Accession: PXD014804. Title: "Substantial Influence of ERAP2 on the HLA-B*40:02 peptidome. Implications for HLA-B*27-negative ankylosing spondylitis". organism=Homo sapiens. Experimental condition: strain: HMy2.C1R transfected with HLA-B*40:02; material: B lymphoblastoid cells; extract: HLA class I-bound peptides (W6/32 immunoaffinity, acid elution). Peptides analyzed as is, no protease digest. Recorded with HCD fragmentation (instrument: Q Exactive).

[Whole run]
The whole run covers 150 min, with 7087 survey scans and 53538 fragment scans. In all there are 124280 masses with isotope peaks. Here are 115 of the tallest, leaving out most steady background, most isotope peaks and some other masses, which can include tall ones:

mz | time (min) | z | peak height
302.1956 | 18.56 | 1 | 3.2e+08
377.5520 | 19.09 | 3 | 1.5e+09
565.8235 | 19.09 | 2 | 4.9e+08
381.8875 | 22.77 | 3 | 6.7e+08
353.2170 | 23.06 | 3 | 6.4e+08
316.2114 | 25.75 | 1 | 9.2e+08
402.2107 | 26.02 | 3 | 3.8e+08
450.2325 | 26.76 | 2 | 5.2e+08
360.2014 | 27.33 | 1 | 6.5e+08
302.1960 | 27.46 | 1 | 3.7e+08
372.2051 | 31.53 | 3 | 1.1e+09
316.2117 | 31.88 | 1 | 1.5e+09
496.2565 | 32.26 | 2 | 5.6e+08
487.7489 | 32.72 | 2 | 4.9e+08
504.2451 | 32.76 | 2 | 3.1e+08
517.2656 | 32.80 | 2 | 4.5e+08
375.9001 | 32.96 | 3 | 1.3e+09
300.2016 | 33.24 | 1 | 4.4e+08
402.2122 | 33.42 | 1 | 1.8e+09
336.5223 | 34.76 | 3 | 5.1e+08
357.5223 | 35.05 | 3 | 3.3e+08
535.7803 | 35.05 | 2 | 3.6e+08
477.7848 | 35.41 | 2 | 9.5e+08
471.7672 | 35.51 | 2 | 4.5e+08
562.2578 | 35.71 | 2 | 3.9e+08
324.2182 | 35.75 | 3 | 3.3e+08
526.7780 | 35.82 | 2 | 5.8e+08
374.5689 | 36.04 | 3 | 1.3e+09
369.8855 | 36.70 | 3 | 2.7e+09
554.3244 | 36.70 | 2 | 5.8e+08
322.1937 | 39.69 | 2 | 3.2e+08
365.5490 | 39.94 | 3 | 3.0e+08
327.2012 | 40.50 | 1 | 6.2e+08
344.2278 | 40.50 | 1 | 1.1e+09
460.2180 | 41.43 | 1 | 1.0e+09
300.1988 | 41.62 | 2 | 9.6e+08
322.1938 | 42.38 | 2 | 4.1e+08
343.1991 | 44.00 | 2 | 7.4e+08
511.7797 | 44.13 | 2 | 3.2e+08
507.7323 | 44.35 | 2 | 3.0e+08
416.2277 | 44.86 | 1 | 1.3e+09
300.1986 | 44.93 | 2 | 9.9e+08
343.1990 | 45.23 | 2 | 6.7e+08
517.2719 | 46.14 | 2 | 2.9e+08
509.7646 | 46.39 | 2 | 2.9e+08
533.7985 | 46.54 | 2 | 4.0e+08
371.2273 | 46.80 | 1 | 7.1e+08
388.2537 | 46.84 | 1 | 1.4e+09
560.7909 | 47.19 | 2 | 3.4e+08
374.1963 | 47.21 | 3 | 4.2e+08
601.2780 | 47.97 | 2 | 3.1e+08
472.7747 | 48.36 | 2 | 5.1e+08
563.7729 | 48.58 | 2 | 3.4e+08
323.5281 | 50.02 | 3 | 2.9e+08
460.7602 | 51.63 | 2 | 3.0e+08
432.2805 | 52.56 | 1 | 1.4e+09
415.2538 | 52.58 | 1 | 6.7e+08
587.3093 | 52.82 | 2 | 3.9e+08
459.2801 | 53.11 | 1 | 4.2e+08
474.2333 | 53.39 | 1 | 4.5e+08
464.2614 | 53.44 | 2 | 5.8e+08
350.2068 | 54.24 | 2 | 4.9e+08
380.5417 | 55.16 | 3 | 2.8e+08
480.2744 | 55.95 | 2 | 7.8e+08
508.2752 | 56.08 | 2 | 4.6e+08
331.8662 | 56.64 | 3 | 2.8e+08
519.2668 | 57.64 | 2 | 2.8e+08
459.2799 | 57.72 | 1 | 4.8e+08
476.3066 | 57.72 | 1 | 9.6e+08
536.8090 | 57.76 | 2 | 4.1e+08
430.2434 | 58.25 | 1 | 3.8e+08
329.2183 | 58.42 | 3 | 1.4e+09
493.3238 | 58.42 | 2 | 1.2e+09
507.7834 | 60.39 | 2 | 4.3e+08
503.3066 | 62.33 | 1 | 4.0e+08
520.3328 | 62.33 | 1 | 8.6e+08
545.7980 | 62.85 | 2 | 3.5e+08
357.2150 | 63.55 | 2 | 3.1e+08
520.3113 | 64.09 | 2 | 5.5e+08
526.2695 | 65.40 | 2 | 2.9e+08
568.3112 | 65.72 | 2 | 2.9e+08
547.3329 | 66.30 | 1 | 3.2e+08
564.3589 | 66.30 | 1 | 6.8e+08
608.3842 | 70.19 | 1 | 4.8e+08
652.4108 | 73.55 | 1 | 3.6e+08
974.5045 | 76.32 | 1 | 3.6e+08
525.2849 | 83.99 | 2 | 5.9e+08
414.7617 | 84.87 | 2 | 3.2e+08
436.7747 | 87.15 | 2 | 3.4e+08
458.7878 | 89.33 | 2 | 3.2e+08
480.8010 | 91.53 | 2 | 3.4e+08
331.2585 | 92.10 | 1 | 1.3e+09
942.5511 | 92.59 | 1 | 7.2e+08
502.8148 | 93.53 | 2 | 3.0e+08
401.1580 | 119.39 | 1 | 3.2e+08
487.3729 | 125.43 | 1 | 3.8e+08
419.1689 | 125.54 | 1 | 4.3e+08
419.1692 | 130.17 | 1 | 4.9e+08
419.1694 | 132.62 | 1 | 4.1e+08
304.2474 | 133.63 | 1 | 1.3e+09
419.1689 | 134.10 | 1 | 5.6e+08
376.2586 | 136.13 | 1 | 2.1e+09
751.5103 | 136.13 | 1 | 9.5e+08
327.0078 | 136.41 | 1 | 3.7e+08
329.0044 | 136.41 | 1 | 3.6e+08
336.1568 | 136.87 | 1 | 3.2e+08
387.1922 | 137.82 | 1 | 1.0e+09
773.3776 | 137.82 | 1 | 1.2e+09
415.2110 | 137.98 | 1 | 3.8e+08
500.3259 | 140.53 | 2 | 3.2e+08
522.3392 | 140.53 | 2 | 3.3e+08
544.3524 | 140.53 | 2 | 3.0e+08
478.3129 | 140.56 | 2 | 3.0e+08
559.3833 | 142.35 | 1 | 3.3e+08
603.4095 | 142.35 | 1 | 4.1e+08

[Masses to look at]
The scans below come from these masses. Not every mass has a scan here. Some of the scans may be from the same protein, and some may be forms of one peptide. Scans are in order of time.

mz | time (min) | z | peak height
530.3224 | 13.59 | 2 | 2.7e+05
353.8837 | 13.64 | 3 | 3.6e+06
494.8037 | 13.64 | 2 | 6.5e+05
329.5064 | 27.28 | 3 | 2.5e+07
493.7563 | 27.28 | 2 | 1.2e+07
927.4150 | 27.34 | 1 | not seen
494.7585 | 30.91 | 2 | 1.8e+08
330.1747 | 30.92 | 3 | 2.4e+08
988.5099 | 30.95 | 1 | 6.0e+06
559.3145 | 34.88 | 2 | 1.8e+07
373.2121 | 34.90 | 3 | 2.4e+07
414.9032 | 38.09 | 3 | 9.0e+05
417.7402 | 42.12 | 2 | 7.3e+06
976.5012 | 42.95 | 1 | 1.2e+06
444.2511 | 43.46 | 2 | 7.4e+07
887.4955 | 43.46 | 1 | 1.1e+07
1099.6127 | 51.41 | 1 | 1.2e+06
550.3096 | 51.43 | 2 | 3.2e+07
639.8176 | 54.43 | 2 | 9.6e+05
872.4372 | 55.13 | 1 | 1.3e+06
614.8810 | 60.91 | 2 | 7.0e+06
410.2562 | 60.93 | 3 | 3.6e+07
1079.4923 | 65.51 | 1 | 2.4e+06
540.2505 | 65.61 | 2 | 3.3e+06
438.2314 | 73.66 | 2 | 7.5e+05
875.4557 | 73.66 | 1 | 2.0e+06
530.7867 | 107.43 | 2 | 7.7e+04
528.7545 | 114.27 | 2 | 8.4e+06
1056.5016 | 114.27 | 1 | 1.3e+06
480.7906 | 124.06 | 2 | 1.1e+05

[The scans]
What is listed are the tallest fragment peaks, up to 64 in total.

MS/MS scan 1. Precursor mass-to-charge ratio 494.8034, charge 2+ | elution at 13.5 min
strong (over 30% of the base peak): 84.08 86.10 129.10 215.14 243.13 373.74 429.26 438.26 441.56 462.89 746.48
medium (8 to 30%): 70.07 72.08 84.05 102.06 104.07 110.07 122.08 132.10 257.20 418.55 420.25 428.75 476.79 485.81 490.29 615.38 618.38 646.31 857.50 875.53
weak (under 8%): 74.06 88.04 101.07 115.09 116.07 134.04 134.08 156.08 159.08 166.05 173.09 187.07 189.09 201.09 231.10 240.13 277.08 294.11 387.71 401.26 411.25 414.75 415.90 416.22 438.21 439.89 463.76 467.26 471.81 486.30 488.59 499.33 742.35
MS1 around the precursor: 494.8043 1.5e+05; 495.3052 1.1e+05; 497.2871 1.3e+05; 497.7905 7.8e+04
Candidates:
  LEKKKTEL | likely, 75%
  LEKKKETI | long shot, 20%
Protein: IST1 homolog (IST1, P53990), if the peptide is right
Fragment annotation (top candidate): 132.10 y(1) +L, 490.29 y(4) +KTE, 618.38 y(5) +K, 746.48 y(6) +K, 373.74 y(6)^2, 875.53 y(7) +E, 438.26 y(7)^2, 243.13 b(2) +LE, 499.33 b(4) +KK, 857.50 b(7) +KTE, 429.26 b(7)^2, 420.25 b(7)-18^2, 215.14 a(2), 485.81 precursor-18^2, 486.30 precursor-17^2, 231.10 int(TE), 257.20 int(KK), 74.06 T immonium, 84.05 E-18 immonium, 84.08 K-17 immonium, 86.10 L/I immonium, 102.06 E immonium

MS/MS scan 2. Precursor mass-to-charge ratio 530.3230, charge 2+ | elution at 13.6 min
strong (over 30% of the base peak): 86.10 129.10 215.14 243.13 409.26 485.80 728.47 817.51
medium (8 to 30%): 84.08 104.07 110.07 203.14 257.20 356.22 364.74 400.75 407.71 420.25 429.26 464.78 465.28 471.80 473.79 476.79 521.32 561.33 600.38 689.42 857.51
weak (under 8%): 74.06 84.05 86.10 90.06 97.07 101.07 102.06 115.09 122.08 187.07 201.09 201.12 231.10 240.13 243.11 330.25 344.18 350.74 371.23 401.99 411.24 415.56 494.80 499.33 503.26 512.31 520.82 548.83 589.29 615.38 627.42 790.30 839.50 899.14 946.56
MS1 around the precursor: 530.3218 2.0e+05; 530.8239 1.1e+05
Candidates:
  LEKKKTELA | near certain, 99%
Protein: IST1 homolog (IST1, P53990)
Fragment annotation: 90.06 y(1) +A, 203.14 y(2) +L, 561.33 y(5) +KTE, 689.42 y(6) +K, 817.51 y(7) +K, 409.26 y(7)^2, 946.56 y(8) +E, 473.79 y(8)^2, 243.13 b(2) +LE, 371.23 b(3) +K, 499.33 b(4) +K, 627.42 b(5) +K, 728.47 b(6) +T, 364.74 b(6)^2, 857.51 b(7) +E, 429.26 b(7)^2, 485.80 b(8)^2 +L, 400.75 y(7)-17^2, 464.78 y(8)-18^2, 356.22 b(6)-17^2, 839.50 b(7)-18, 420.25 b(7)-18^2, 476.79 b(8)-18^2, 215.14 a(2), 521.32 precursor-18^2, 231.10 int(TE), 257.20 int(KK), 344.18 int(TEL), 74.06 T immonium, 84.05 E-18 immonium, 84.08 K-17 immonium, 86.10 L/I immonium, 102.06 E immonium

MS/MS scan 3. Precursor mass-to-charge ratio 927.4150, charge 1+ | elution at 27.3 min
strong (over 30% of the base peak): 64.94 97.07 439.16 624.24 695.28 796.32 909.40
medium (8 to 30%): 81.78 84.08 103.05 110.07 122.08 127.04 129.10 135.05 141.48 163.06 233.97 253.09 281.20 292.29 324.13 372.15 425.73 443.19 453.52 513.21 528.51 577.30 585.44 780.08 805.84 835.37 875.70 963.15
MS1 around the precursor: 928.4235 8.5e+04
Candidates:
  HDADGQATL | near certain, 98%
Protein: 26S proteasome non-ATPase regulatory subunit 3 (PSMD3, O43242)
Fragment annotation: 253.09 b(2) +HD, 324.13 b(3) +A, 439.16 b(4) +D, 624.24 b(6) +GQ, 695.28 b(7) +A, 796.32 b(8) +T, 909.40 precursor-18, 372.15 int(ADGQ), 110.07 H immonium

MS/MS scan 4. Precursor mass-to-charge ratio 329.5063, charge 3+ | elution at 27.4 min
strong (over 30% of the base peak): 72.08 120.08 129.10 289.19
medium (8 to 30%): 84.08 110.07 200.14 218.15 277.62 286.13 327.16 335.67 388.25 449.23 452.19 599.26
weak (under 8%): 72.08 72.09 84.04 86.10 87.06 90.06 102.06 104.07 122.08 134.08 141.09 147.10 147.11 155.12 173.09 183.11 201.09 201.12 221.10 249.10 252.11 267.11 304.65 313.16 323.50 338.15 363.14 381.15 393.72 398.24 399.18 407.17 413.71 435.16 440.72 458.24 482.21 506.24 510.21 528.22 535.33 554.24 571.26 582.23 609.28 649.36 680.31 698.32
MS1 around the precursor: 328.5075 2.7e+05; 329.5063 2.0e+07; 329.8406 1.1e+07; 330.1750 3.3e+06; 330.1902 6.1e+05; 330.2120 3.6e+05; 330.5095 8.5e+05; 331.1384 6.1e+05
Candidates:
  AEHNFVAKA | near certain, 99%
Protein: C-type lectin domain family 17, member A (CLEC17A, Q6ZS10)
Fragment annotation: 90.06 y(1) +A, 218.15 y(2) +K, 289.19 y(3) +A, 388.25 y(4) +V, 535.33 y(5) +F, 649.36 y(6) +N, 393.72 y(7)^2 +H, 458.24 y(8)^2 +E, 201.09 b(2) +AE, 338.15 b(3) +H, 452.19 b(4) +N, 599.26 b(5) +F, 698.32 b(6) +V, 449.23 b(8)^2 +AK, 200.14 y(2)-18, 201.12 y(2)-17, 435.16 b(4)-17, 582.23 b(5)-17, 680.31 b(6)-18, 440.72 b(8)-17^2, 173.09 a(2), 571.26 a(5), 323.50 precursor-18^3, 249.10 int(EH-18), 252.11 int(HN), 267.11 int(EH), 363.14 int(EHN-18), 381.15 int(EHN), 399.18 int(HNF), 528.22 int(EHNF), 72.08 V immonium, 84.04 E-18 immonium, 84.08 K-17 immonium, 87.06 N immonium, 102.06 E immonium, 110.07 H immonium, 120.08 F immonium

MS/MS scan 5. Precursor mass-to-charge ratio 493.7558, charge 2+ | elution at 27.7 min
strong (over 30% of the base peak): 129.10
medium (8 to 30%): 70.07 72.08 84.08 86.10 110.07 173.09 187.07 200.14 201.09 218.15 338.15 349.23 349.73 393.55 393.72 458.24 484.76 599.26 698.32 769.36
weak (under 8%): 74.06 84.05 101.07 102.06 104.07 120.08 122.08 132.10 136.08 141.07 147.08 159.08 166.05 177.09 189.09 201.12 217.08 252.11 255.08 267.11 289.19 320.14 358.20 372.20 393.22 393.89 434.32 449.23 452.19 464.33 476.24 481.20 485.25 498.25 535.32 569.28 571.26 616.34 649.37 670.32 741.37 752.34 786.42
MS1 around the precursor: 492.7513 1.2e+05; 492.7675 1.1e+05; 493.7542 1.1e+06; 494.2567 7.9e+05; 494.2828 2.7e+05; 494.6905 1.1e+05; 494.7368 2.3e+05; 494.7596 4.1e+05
Same neutral mass as scan 4, in a different charge state and at about the same time. Shared peaks include that scan's b(6), b(8)^2, y(2), y(3), y(5), y(6), y(7)^2 and y(8)^2.
Candidates:
  AEHNFVAKA | near certain, 99%
Protein: C-type lectin domain family 17, member A (CLEC17A, Q6ZS10)
Fragment annotation: 218.15 y(2) +KA, 289.19 y(3) +A, 535.32 y(5) +FV, 649.37 y(6) +N, 786.42 y(7) +H, 393.72 y(7)^2, 458.24 y(8)^2 +E, 201.09 b(2) +AE, 338.15 b(3) +H, 452.19 b(4) +N, 599.26 b(5) +F, 698.32 b(6) +V, 769.36 b(7) +A, 449.23 b(8)^2 +K, 200.14 y(2)-18, 201.12 y(2)-17, 320.14 b(3)-18, 752.34 b(7)-17, 173.09 a(2), 571.26 a(5), 741.37 a(7), 485.25 precursor-17^2, 498.25 int(HNFV), 72.08 V immonium, 84.05 E-18 immonium, 84.08 K-17 immonium, 102.06 E immonium, 110.07 H immonium, 120.08 F immonium

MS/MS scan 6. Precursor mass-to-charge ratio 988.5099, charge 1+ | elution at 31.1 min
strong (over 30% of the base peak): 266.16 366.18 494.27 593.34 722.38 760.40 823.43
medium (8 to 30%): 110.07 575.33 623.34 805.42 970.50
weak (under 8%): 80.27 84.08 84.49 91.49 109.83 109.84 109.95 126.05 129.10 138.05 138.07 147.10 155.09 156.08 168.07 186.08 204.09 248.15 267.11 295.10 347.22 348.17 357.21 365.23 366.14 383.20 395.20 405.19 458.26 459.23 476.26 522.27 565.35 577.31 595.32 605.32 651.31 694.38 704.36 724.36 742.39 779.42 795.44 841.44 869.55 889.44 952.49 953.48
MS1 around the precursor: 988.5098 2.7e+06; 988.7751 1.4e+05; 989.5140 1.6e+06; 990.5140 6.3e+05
Candidates:
  VEHKVETF | near certain, 99%
Protein: Small ribosomal subunit protein eS7 (RPS7, P62081)
Fragment annotation: 623.34 y(5), 760.40 y(6) +H, 889.44 y(7) +E, 366.18 b(3) +VEH, 494.27 b(4) +K, 593.34 b(5) +V, 722.38 b(6) +E, 823.43 b(7) +T, 742.39 y(6)-18, 476.26 b(4)-18, 575.33 b(5)-18, 704.36 b(6)-18, 805.42 b(7)-18, 565.35 a(5), 694.38 a(6), 970.50 precursor-18, 266.16 int(HK), 267.11 int(EH), 357.21 int(KVE), 365.23 int(HKV), 395.20 int(EHK), 458.26 int(KVET), 84.08 K-17 immonium, 110.07 H immonium

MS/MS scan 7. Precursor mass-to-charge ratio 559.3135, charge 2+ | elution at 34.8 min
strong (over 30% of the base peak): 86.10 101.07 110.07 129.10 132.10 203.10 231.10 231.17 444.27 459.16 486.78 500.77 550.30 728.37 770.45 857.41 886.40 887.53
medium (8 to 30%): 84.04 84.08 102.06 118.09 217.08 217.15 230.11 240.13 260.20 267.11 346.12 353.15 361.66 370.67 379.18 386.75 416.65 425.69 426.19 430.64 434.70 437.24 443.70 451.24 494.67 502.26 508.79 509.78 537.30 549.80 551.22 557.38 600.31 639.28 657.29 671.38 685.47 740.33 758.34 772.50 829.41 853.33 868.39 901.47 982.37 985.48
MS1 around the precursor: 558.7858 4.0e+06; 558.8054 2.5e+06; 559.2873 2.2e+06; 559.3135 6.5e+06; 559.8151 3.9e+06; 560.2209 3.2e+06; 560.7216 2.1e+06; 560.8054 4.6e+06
Candidates:
  TEDSKRIAVV | near certain, 99%
Protein: WD repeat-containing protein 1 (WDR1, O75083)
Fragment annotation: 118.09 y(1) +V, 217.15 y(2) +V, 557.38 y(5) +RIA, 685.47 y(6) +K, 772.50 y(7) +S, 386.75 y(7)^2, 887.53 y(8) +D, 444.27 y(8)^2, 508.79 y(9)^2 +E, 231.10 b(2) +TE, 346.12 b(3) +D, 901.47 b(8), 451.24 b(8)^2, 500.77 b(9)^2 +V, 203.10 a(2), 550.30 precursor-18^2, 84.04 E-18 immonium, 84.08 K-17 immonium, 86.10 L/I immonium, 102.06 E immonium

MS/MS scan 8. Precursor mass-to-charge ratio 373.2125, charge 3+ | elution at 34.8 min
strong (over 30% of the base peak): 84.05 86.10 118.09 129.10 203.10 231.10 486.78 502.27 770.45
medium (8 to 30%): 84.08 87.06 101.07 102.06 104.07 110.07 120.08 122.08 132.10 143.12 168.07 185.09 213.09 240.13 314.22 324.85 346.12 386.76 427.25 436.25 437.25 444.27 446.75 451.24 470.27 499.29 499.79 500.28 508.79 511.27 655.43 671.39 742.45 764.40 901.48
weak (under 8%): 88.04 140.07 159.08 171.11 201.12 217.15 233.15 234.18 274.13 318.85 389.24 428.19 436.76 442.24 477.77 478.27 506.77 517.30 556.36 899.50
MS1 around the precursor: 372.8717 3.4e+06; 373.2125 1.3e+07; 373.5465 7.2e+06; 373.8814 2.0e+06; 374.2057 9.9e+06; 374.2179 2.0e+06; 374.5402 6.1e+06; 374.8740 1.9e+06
Same neutral mass as scan 7, at another charge and at about the same time. Recurring here: that scan's b(3), b(8), b(8)^2, y(1), y(2), y(7)^2, y(8)^2 and y(9)^2.
Candidates:
  TEDSKRIAVV | near certain, 99%
Protein: WD repeat-containing protein 1 (WDR1, O75083)
Fragment annotation: 118.09 y(1) +V, 217.15 y(2) +V, 386.76 y(7)^2, 444.27 y(8)^2 +D, 508.79 y(9)^2 +E, 231.10 b(2) +TE, 346.12 b(3) +D, 901.48 b(8), 451.24 b(8)^2, 499.79 y(9)-18^2, 500.28 y(9)-17^2, 213.09 b(2)-18, 442.24 b(8)-18^2, 203.10 a(2), 84.05 E-18 immonium, 84.08 K-17 immonium, 86.10 L/I immonium, 88.04 D immonium, 102.06 E immonium

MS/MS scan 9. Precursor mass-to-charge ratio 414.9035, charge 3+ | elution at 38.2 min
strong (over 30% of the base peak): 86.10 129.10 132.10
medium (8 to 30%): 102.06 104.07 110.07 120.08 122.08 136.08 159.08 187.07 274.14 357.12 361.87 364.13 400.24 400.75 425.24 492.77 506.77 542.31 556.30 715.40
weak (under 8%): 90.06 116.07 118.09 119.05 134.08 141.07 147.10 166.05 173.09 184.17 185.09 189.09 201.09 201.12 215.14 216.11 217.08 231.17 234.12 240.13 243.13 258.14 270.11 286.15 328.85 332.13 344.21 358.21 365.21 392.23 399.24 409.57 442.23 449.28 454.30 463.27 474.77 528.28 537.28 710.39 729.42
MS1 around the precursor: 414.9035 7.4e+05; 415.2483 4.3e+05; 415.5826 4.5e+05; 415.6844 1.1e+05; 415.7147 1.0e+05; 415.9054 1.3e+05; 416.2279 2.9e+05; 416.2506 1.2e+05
Candidates:
  GELRKQHYVL | very likely, 90%
Protein: Huntingtin-interacting protein 1-related protein (HIP1R, O75146)
Fragment annotation: 132.10 y(1) +L, 231.17 y(2) +V, 187.07 b(2) +GE, 425.24 b(7)^2, 506.77 b(8)^2 +Y, 556.30 b(9)^2 +V, 159.08 a(2), 399.24 int(ELR), 86.10 L/I immonium, 102.06 E immonium, 110.07 H immonium, 136.08 Y immonium

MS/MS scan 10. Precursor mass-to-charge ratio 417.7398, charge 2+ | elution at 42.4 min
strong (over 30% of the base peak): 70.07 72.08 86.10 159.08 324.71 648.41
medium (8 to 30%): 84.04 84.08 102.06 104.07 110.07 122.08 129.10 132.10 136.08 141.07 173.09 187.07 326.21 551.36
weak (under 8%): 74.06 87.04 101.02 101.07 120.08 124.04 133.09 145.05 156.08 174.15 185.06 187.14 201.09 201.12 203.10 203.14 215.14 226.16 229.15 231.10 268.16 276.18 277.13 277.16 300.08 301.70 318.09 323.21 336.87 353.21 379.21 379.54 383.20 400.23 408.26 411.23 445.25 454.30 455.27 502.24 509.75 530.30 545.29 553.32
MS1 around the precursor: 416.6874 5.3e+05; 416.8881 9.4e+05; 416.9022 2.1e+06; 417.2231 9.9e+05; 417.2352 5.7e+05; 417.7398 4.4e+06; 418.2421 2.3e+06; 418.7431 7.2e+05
Candidates:
  GEPPKPPL | near certain, 99%
Protein: Interferon alpha-inducible protein 27-like protein 2 (IFI27L2, Q9H2X8)
Fragment annotation: 132.10 y(1) +L, 229.15 y(2) +P, 326.21 y(3) +P, 454.30 y(4) +K, 551.36 y(5) +P, 276.18 y(5)^2, 648.41 y(6) +P, 324.71 y(6)^2, 187.07 b(2) +GE, 159.08 a(2), 226.16 int(PK), 323.21 int(PPK), 70.07 P immonium, 84.04 E-18 immonium, 84.08 K-17 immonium, 86.10 L/I immonium, 102.06 E immonium

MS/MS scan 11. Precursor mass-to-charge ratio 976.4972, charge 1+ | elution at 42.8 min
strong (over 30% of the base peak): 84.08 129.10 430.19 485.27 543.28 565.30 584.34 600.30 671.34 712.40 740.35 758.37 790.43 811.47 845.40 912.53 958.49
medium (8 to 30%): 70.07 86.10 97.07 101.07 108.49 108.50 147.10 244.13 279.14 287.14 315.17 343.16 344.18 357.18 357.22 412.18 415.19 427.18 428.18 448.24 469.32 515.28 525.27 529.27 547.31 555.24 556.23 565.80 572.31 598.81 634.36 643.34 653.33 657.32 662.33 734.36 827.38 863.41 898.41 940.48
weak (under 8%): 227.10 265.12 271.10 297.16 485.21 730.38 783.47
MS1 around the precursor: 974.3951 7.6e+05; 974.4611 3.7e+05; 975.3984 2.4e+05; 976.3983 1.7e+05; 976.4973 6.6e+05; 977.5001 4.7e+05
Candidates:
  GEKDLGASSL | near certain, 99%
Protein: Histone-lysine N-methyltransferase EHMT1 (EHMT1, Q9H9B1)
Fragment annotation: 547.31 y(6), 662.33 y(7) +D, 790.43 y(8) +K, 315.17 b(3) +GEK, 430.19 b(4) +D, 543.28 b(5) +L, 600.30 b(6) +G, 671.34 b(7) +A, 758.37 b(8) +S, 845.40 b(9) +S, 525.27 b(5)-18, 653.33 b(7)-18, 740.35 b(8)-18, 827.38 b(9)-18, 515.28 a(5), 643.34 a(7), 730.38 a(8), 958.49 precursor-18, 244.13 int(KD), 357.18 int(DLGA), 357.22 int(KDL), 84.08 K-17 immonium, 86.10 L/I immonium
Probably co-isolated: GEGVKLQVM(+15.99) [z=1] - 265.12 y(2), 343.16 b(4), 584.34 b(6), 634.36 y(5), 712.40 b(7), 811.47 b(8)

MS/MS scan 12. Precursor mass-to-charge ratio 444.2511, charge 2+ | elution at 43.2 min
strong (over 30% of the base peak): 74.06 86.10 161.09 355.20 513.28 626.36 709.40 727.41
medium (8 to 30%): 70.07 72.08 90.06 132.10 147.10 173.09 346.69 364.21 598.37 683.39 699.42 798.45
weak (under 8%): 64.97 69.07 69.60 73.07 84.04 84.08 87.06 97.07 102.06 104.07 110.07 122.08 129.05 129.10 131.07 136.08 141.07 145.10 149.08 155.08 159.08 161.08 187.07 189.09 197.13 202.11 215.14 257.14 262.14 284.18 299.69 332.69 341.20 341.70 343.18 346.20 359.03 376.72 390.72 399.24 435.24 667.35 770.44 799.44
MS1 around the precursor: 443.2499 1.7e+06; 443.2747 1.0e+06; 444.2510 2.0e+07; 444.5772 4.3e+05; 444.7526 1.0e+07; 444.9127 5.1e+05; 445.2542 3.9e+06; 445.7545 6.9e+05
Candidates:
  RELNITAA | near certain, 99%
Protein: Small ribosomal subunit protein eS7 (RPS7, P62081)
Fragment annotation: 90.06 y(1) +A, 161.09 y(2) +A, 262.14 y(3) +T, 399.24 b(3) +REL, 513.28 b(4) +N, 257.14 b(4)^2, 626.36 b(5) +I, 727.41 b(6) +T, 364.21 b(6)^2, 798.45 b(7) +A, 709.40 b(6)-18, 355.20 b(6)-18^2, 390.72 b(7)-18^2, 598.37 a(5), 699.42 a(6), 435.24 precursor-18^2, 145.10 int(TA-28), 155.08 int(TA-18), 173.09 int(TA), 197.13 int(IT-18), 215.14 int(IT), 74.06 T immonium, 84.04 E-18 immonium, 86.10 L/I immonium, 87.06 N immonium, 102.06 E immonium

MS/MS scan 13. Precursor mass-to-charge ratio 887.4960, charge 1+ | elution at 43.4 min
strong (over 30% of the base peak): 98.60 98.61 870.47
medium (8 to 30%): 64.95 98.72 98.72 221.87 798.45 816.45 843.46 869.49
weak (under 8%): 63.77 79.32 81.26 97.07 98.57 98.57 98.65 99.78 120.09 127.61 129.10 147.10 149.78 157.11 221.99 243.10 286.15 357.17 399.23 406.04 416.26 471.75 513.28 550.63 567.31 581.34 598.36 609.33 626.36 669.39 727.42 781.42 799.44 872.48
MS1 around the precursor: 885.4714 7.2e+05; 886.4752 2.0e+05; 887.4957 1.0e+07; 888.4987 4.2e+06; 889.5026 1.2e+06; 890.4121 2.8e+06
Same neutral mass as scan 12, in a different charge state and at about the same time. Shared peaks include scan 12's b(3), b(4), b(5), b(6) and b(7).
Candidates:
  RELNITAA | near certain, 98%
Protein: Small ribosomal subunit protein eS7 (RPS7, P62081)
Fragment annotation: 286.15 b(2) +RE, 399.23 b(3) +L, 513.28 b(4) +N, 626.36 b(5) +I, 727.42 b(6) +T, 798.45 b(7) +A, 609.33 b(5)-17, 781.42 b(7)-17, 869.49 precursor-18, 870.47 precursor-17, 357.17 int(ELN)

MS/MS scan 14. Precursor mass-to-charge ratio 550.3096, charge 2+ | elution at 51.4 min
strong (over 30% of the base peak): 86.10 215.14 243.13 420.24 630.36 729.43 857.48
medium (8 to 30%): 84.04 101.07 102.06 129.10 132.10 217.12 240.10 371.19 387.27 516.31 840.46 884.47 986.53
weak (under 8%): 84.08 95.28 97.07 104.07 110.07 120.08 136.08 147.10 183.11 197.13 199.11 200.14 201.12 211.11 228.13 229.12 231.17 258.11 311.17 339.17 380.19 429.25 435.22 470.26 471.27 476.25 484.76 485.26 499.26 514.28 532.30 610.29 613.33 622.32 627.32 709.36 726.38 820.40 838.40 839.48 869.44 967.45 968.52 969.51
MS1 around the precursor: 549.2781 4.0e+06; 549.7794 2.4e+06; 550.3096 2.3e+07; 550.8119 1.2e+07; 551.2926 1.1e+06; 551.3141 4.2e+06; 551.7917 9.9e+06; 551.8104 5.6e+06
Candidates:
  IEQVNERVL | near certain, 99%
Protein: TCF3 fusion partner (TFPT, P0C1Z6)
Fragment annotation: 132.10 y(1) +L, 231.17 y(2) +V, 387.27 y(3) +R, 516.31 y(4) +E, 630.36 y(5) +N, 729.43 y(6) +V, 857.48 y(7) +Q, 429.25 y(7)^2, 986.53 y(8) +E, 243.13 b(2) +IE, 371.19 b(3) +Q, 470.26 b(4) +V, 869.44 b(7) +NER, 435.22 b(7)^2, 968.52 b(8) +V, 484.76 b(8)^2, 613.33 y(5)-17, 839.48 y(7)-18, 840.46 y(7)-17, 420.24 y(7)-18^2, 969.51 y(8)-17, 485.26 y(8)-17^2, 215.14 a(2), 200.14 int(QV-28), 228.13 int(QV), 240.10 int(EQ-18), 258.11 int(EQ), 499.26 int(VNER), 84.04 E-18 immonium, 86.10 L/I immonium, 101.07 Q immonium, 102.06 E immonium

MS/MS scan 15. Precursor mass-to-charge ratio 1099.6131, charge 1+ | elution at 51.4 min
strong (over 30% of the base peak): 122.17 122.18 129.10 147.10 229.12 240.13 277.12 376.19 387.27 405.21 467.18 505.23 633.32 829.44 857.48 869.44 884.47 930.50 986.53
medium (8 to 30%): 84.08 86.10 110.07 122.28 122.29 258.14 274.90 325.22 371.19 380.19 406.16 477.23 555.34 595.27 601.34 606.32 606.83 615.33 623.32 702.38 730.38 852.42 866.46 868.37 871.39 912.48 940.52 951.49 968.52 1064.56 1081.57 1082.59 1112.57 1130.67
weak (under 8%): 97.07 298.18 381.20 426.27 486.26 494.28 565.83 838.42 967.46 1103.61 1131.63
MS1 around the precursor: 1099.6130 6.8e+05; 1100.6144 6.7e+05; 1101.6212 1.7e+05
Same neutral mass as scan 14, in a different charge state and at about the same time. Shared peaks include that scan's b(3), b(7), b(8), y(3), y(7) and y(8).
Candidates:
  IEQVNERVL | near certain, 99%
Protein: TCF3 fusion partner (TFPT, P0C1Z6)
Fragment annotation: 387.27 y(3) +RVL, 857.48 y(7), 986.53 y(8) +E, 371.19 b(3) +IEQ, 869.44 b(7), 968.52 b(8) +V, 852.42 b(7)-17, 951.49 b(8)-17, 940.52 a(8), 1082.59 precursor-17, 86.10 L/I immonium

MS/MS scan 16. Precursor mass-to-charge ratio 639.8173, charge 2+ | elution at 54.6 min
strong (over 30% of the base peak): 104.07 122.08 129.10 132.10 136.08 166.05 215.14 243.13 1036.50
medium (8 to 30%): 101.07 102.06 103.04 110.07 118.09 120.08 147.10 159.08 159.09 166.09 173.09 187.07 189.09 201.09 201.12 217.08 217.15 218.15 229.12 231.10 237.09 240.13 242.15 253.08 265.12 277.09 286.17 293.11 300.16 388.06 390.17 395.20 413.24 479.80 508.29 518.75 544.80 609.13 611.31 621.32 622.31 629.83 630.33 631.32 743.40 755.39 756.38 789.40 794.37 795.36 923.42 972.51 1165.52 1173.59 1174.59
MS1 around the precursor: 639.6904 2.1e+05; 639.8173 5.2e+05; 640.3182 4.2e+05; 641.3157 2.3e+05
Candidates:
  LELEM(+15.99)NSDLKA | near certain, 99%
Protein: Small ribosomal subunit protein eS7 (RPS7, P62081)
Fragment annotation: 218.15 y(2) +KA, 794.37 y(7), 923.42 y(8) +E, 1036.50 y(9) +L, 518.75 y(9)^2, 1165.52 y(10) +E, 243.13 b(2) +LE, 201.12 y(2)-17, 215.14 a(2), 390.17 int(LEM(+15.99)), 102.06 E immonium

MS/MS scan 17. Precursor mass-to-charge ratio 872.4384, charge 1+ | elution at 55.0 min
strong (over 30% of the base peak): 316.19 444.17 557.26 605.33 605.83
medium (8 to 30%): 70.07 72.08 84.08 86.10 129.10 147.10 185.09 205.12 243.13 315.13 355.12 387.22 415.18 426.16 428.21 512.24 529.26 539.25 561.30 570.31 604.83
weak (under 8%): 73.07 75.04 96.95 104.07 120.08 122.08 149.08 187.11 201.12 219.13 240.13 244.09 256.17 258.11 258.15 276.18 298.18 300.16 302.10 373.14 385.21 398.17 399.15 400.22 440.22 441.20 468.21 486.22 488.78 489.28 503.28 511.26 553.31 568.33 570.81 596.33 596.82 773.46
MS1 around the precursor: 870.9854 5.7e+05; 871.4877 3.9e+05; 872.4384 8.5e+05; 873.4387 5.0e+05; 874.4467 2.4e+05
Candidates:
  LEGDAAPSL | near certain, 99%
Protein: TNFAIP3-interacting protein 2 (TNIP2, Q8NFZ5)
Fragment annotation: 219.13 y(2) +SL, 316.19 y(3) +P, 387.22 y(4) +A, 243.13 b(2) +LE, 300.16 b(3) +G, 415.18 b(4) +D, 486.22 b(5) +A, 557.26 b(6) +A, 201.12 y(2)-18, 298.18 y(3)-18, 468.21 b(5)-18, 539.25 b(6)-18, 529.26 a(6), 240.13 int(AAP), 244.09 int(GDA), 258.11 int(DAA), 302.10 int(EGD), 315.13 int(GDAA), 373.14 int(EGDA), 70.07 P immonium, 86.10 L/I immonium

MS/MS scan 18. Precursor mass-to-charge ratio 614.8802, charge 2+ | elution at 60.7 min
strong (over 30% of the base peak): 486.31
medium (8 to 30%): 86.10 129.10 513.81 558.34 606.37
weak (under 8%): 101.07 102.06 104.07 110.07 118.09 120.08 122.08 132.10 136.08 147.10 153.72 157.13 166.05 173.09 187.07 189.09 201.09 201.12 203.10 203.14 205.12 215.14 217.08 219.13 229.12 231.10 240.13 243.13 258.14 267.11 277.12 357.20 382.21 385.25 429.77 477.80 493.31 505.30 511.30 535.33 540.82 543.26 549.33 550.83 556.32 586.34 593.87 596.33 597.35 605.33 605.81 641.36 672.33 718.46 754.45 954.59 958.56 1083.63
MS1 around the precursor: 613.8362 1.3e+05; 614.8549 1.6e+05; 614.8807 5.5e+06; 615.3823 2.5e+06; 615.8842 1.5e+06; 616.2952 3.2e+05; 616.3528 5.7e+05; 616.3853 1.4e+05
Candidates:
  KEPRFVLRAL | near certain, 99%
Protein: 26S proteasome non-ATPase regulatory subunit 3 (PSMD3, O43242)
Fragment annotation: 132.10 y(1) +L, 203.14 y(2) +A, 718.46 y(6), 486.31 y(8)^2 +PR, 550.83 y(9)^2 +E, 258.14 b(2) +KE, 511.30 b(4) +PR, 513.81 b(8)^2, 549.33 b(9)^2 +A, 954.59 y(8)-17, 477.80 y(8)-17^2, 1083.63 y(9)-17, 240.13 b(2)-18, 505.30 b(8)-17^2, 540.82 b(9)-17^2, 606.37 precursor-17^2, 86.10 L/I immonium, 102.06 E immonium, 120.08 F immonium

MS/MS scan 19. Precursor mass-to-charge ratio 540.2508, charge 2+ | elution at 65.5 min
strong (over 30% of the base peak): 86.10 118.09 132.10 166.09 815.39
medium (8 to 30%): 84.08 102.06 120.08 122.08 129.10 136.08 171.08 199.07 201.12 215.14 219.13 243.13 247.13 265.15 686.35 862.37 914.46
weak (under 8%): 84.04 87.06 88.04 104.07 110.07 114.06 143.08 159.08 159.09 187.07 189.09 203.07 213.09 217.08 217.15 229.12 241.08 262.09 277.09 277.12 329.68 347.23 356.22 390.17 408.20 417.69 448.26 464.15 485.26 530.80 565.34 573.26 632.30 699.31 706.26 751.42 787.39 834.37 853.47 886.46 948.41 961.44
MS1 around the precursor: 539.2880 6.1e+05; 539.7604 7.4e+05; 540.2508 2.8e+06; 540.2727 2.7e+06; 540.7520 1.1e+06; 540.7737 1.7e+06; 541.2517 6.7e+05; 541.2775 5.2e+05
Candidates:
  LELEM(+15.99)NSDL | near certain, 99%
Protein: Small ribosomal subunit protein eS7 (RPS7, P62081)
Fragment annotation: 132.10 y(1) +L, 247.13 y(2) +D, 243.13 b(2) +LE, 356.22 b(3) +L, 485.26 b(4) +E, 632.30 b(5) +M(+15.99), 229.12 y(2)-18, 215.14 a(2), 390.17 int(LEM(+15.99)), 464.15 int(M(+15.99)NSD), 84.04 E-18 immonium, 86.10 L/I immonium, 87.06 N immonium, 88.04 D immonium, 102.06 E immonium

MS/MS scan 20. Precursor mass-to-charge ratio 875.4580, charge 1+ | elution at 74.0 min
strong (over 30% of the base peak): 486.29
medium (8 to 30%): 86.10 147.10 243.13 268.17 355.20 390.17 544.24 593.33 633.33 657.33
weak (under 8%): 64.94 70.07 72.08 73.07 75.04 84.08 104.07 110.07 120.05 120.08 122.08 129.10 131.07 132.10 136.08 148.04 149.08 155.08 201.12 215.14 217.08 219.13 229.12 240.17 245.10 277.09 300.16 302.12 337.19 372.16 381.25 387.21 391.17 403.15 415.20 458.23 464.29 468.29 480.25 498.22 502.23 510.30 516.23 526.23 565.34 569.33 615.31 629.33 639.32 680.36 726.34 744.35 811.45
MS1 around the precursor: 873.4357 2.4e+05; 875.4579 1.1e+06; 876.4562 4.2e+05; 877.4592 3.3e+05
Candidates:
  LEM(+15.99)PGISL | near certain, 99%
Protein: Triokinase/FMN cyclase (TKFC, Q3LXA3)
Fragment annotation: 132.10 y(1) +L, 219.13 y(2) +S, 486.29 y(5) +PGI, 633.33 y(6) +M(+15.99), 243.13 b(2) +LE, 390.17 b(3) +M(+15.99), 544.24 b(5) +PG, 657.33 b(6) +I, 744.35 b(7) +S, 201.12 y(2)-18, 468.29 y(5)-18, 569.33 y(6)-64, 480.25 b(5)-64, 526.23 b(5)-18, 593.33 b(6)-64, 639.32 b(6)-18, 726.34 b(7)-18, 215.14 a(2), 629.33 a(6), 811.45 precursor-64, 155.08 int(PG), 245.10 int(M(+15.99)P), 268.17 int(PGI), 277.09 int(EM(+15.99)), 302.12 int(M(+15.99)PG), 355.20 int(PGIS), 415.20 int(M(+15.99)PGI), 70.07 P immonium, 86.10 L/I immonium

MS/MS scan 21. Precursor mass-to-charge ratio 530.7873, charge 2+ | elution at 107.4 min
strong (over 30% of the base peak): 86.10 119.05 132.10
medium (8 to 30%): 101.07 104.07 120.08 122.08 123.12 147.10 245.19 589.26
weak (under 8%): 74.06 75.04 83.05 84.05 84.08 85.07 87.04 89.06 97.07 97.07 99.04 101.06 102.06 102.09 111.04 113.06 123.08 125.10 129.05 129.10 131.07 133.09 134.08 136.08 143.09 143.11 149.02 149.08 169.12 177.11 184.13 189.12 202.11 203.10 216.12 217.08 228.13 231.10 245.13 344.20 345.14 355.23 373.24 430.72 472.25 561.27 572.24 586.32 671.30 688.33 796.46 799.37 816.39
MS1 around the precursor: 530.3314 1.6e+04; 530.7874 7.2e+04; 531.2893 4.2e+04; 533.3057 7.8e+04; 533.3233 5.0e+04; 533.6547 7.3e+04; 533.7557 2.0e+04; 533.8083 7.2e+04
Candidates:
  TENPFVQLL | near certain, 99%
Protein: N-acetylglucosamine-1-phosphodiester alpha-N-acetylglucosaminidase (NAGPA, Q9UK23)
Fragment annotation: 132.10 y(1) +L, 245.19 y(2) +L, 373.24 y(3) +Q, 231.10 b(2) +TE, 345.14 b(3) +N, 589.26 b(5) +PF, 688.33 b(6) +V, 816.39 b(7) +Q, 355.23 y(3)-18, 572.24 b(5)-17, 671.30 b(6)-17, 799.37 b(7)-17, 74.06 a(1), 203.10 a(2), 561.27 a(5), 228.13 int(VQ), 245.13 int(PF), 344.20 int(PFV), 472.25 int(PFVQ), 84.05 E-18 immonium, 86.10 L/I immonium, 101.07 Q immonium, 102.06 E immonium, 120.08 F immonium

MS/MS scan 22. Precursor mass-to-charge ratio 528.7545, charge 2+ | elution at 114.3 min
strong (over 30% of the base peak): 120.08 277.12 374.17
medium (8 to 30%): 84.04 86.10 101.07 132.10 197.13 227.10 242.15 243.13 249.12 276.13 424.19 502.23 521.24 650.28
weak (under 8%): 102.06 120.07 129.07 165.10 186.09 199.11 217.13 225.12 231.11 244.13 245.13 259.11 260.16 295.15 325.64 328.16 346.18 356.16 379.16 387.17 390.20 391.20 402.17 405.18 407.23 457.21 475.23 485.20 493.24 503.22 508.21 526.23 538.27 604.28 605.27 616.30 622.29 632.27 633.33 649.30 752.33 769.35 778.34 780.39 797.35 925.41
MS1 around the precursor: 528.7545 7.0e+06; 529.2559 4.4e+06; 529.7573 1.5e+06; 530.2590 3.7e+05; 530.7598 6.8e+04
Candidates:
  FEFPEFQL | near certain, 99%
Protein: Small ribosomal subunit protein eS7 (RPS7, P62081)
Fragment annotation: 132.10 y(1) +L, 260.16 y(2) +Q, 407.23 y(3) +F, 633.33 y(5) +PE, 780.39 y(6) +F, 277.12 b(2) +FE, 424.19 b(3) +F, 521.24 b(4) +P, 650.28 b(5) +E, 797.35 b(6) +F, 925.41 b(7) +Q, 242.15 y(2)-18, 243.13 y(2)-17, 390.20 y(3)-17, 616.30 y(5)-17, 259.11 b(2)-18, 632.27 b(5)-18, 249.12 a(2), 493.24 a(4), 622.29 a(5), 769.35 a(6), 199.11 int(PE-28), 217.13 int(FP-28), 227.10 int(PE), 245.13 int(FP), 276.13 int(FQ), 356.16 int(EFP-18), 374.17 int(EFP), 387.17 int(EFQ-18), 405.18 int(EFQ), 502.23 int(PEFQ), 84.04 E-18 immonium, 86.10 L/I immonium, 101.07 Q immonium, 102.06 E immonium, 120.08 F immonium

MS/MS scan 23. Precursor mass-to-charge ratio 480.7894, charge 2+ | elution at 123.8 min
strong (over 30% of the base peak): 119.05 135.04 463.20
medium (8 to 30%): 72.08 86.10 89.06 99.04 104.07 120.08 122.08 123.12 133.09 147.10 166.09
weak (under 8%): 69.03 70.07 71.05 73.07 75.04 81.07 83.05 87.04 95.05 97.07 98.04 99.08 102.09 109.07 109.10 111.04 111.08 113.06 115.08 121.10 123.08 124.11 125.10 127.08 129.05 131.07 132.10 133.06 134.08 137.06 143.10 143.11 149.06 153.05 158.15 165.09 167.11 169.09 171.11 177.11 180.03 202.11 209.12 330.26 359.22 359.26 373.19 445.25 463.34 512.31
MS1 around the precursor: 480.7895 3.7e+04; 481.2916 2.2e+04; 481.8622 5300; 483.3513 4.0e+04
Candidates: unidentified

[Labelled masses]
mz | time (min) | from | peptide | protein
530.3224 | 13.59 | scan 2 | LEKKKTELA | IST1
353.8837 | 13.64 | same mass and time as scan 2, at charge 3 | LEKKKTELA | IST1
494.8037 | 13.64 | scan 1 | LEKKKTEL (uncertain) | IST1, if the peptide is right
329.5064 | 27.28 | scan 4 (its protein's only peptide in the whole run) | AEHNFVAKA | CLEC17A (rests on one peptide)
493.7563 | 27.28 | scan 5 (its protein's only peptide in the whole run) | AEHNFVAKA | CLEC17A (rests on one peptide)
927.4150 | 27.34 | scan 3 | HDADGQATL | PSMD3
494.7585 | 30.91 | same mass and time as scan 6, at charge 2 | VEHKVETF | RPS7
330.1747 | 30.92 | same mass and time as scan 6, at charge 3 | VEHKVETF | RPS7
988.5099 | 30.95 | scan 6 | VEHKVETF | RPS7
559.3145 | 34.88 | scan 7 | TEDSKRIAVV | WDR1
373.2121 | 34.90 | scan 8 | TEDSKRIAVV | WDR1
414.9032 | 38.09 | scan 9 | GELRKQHYVL | HIP1R
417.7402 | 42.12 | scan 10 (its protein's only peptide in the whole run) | GEPPKPPL | IFI27L2 (rests on one peptide)
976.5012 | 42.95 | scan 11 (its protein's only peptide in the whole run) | GEKDLGASSL | EHMT1 (rests on one peptide)
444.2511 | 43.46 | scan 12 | RELNITAA | RPS7
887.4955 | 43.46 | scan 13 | RELNITAA | RPS7
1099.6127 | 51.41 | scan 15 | IEQVNERVL | TFPT
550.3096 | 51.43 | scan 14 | IEQVNERVL | TFPT
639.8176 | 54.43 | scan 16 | LELEM(+15.99)NSDLKA | RPS7
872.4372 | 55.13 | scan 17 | LEGDAAPSL | TNIP2
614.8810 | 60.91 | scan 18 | KEPRFVLRAL | PSMD3
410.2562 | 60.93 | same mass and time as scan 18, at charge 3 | KEPRFVLRAL | PSMD3
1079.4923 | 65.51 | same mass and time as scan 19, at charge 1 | LELEM(+15.99)NSDL | RPS7
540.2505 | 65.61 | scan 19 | LELEM(+15.99)NSDL | RPS7
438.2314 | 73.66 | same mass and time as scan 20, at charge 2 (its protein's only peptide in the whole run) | LEM(+15.99)PGISL | TKFC (rests on one peptide)
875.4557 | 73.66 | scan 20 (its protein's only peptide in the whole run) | LEM(+15.99)PGISL | TKFC (rests on one peptide)
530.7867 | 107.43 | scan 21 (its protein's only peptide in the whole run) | TENPFVQLL | NAGPA (rests on one peptide)
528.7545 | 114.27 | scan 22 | FEFPEFQL | RPS7
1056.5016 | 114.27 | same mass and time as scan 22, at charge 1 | FEFPEFQL | RPS7
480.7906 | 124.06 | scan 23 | unknown | -

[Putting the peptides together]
- Scans 3 and 18: 2 peptides of 26S proteasome non-ATPase regulatory subunit 3 (PSMD3, O43242). These scans cover residues 89-98 and 242-250 of its 534 residues.
- Scans 6, 12, 13, 16, 19 and 22: 5 peptides of Small ribosomal subunit protein eS7 (RPS7, P62081). These scans cover residues 28-38, 41-48, 166-173 and 187-194 of its 194 residues.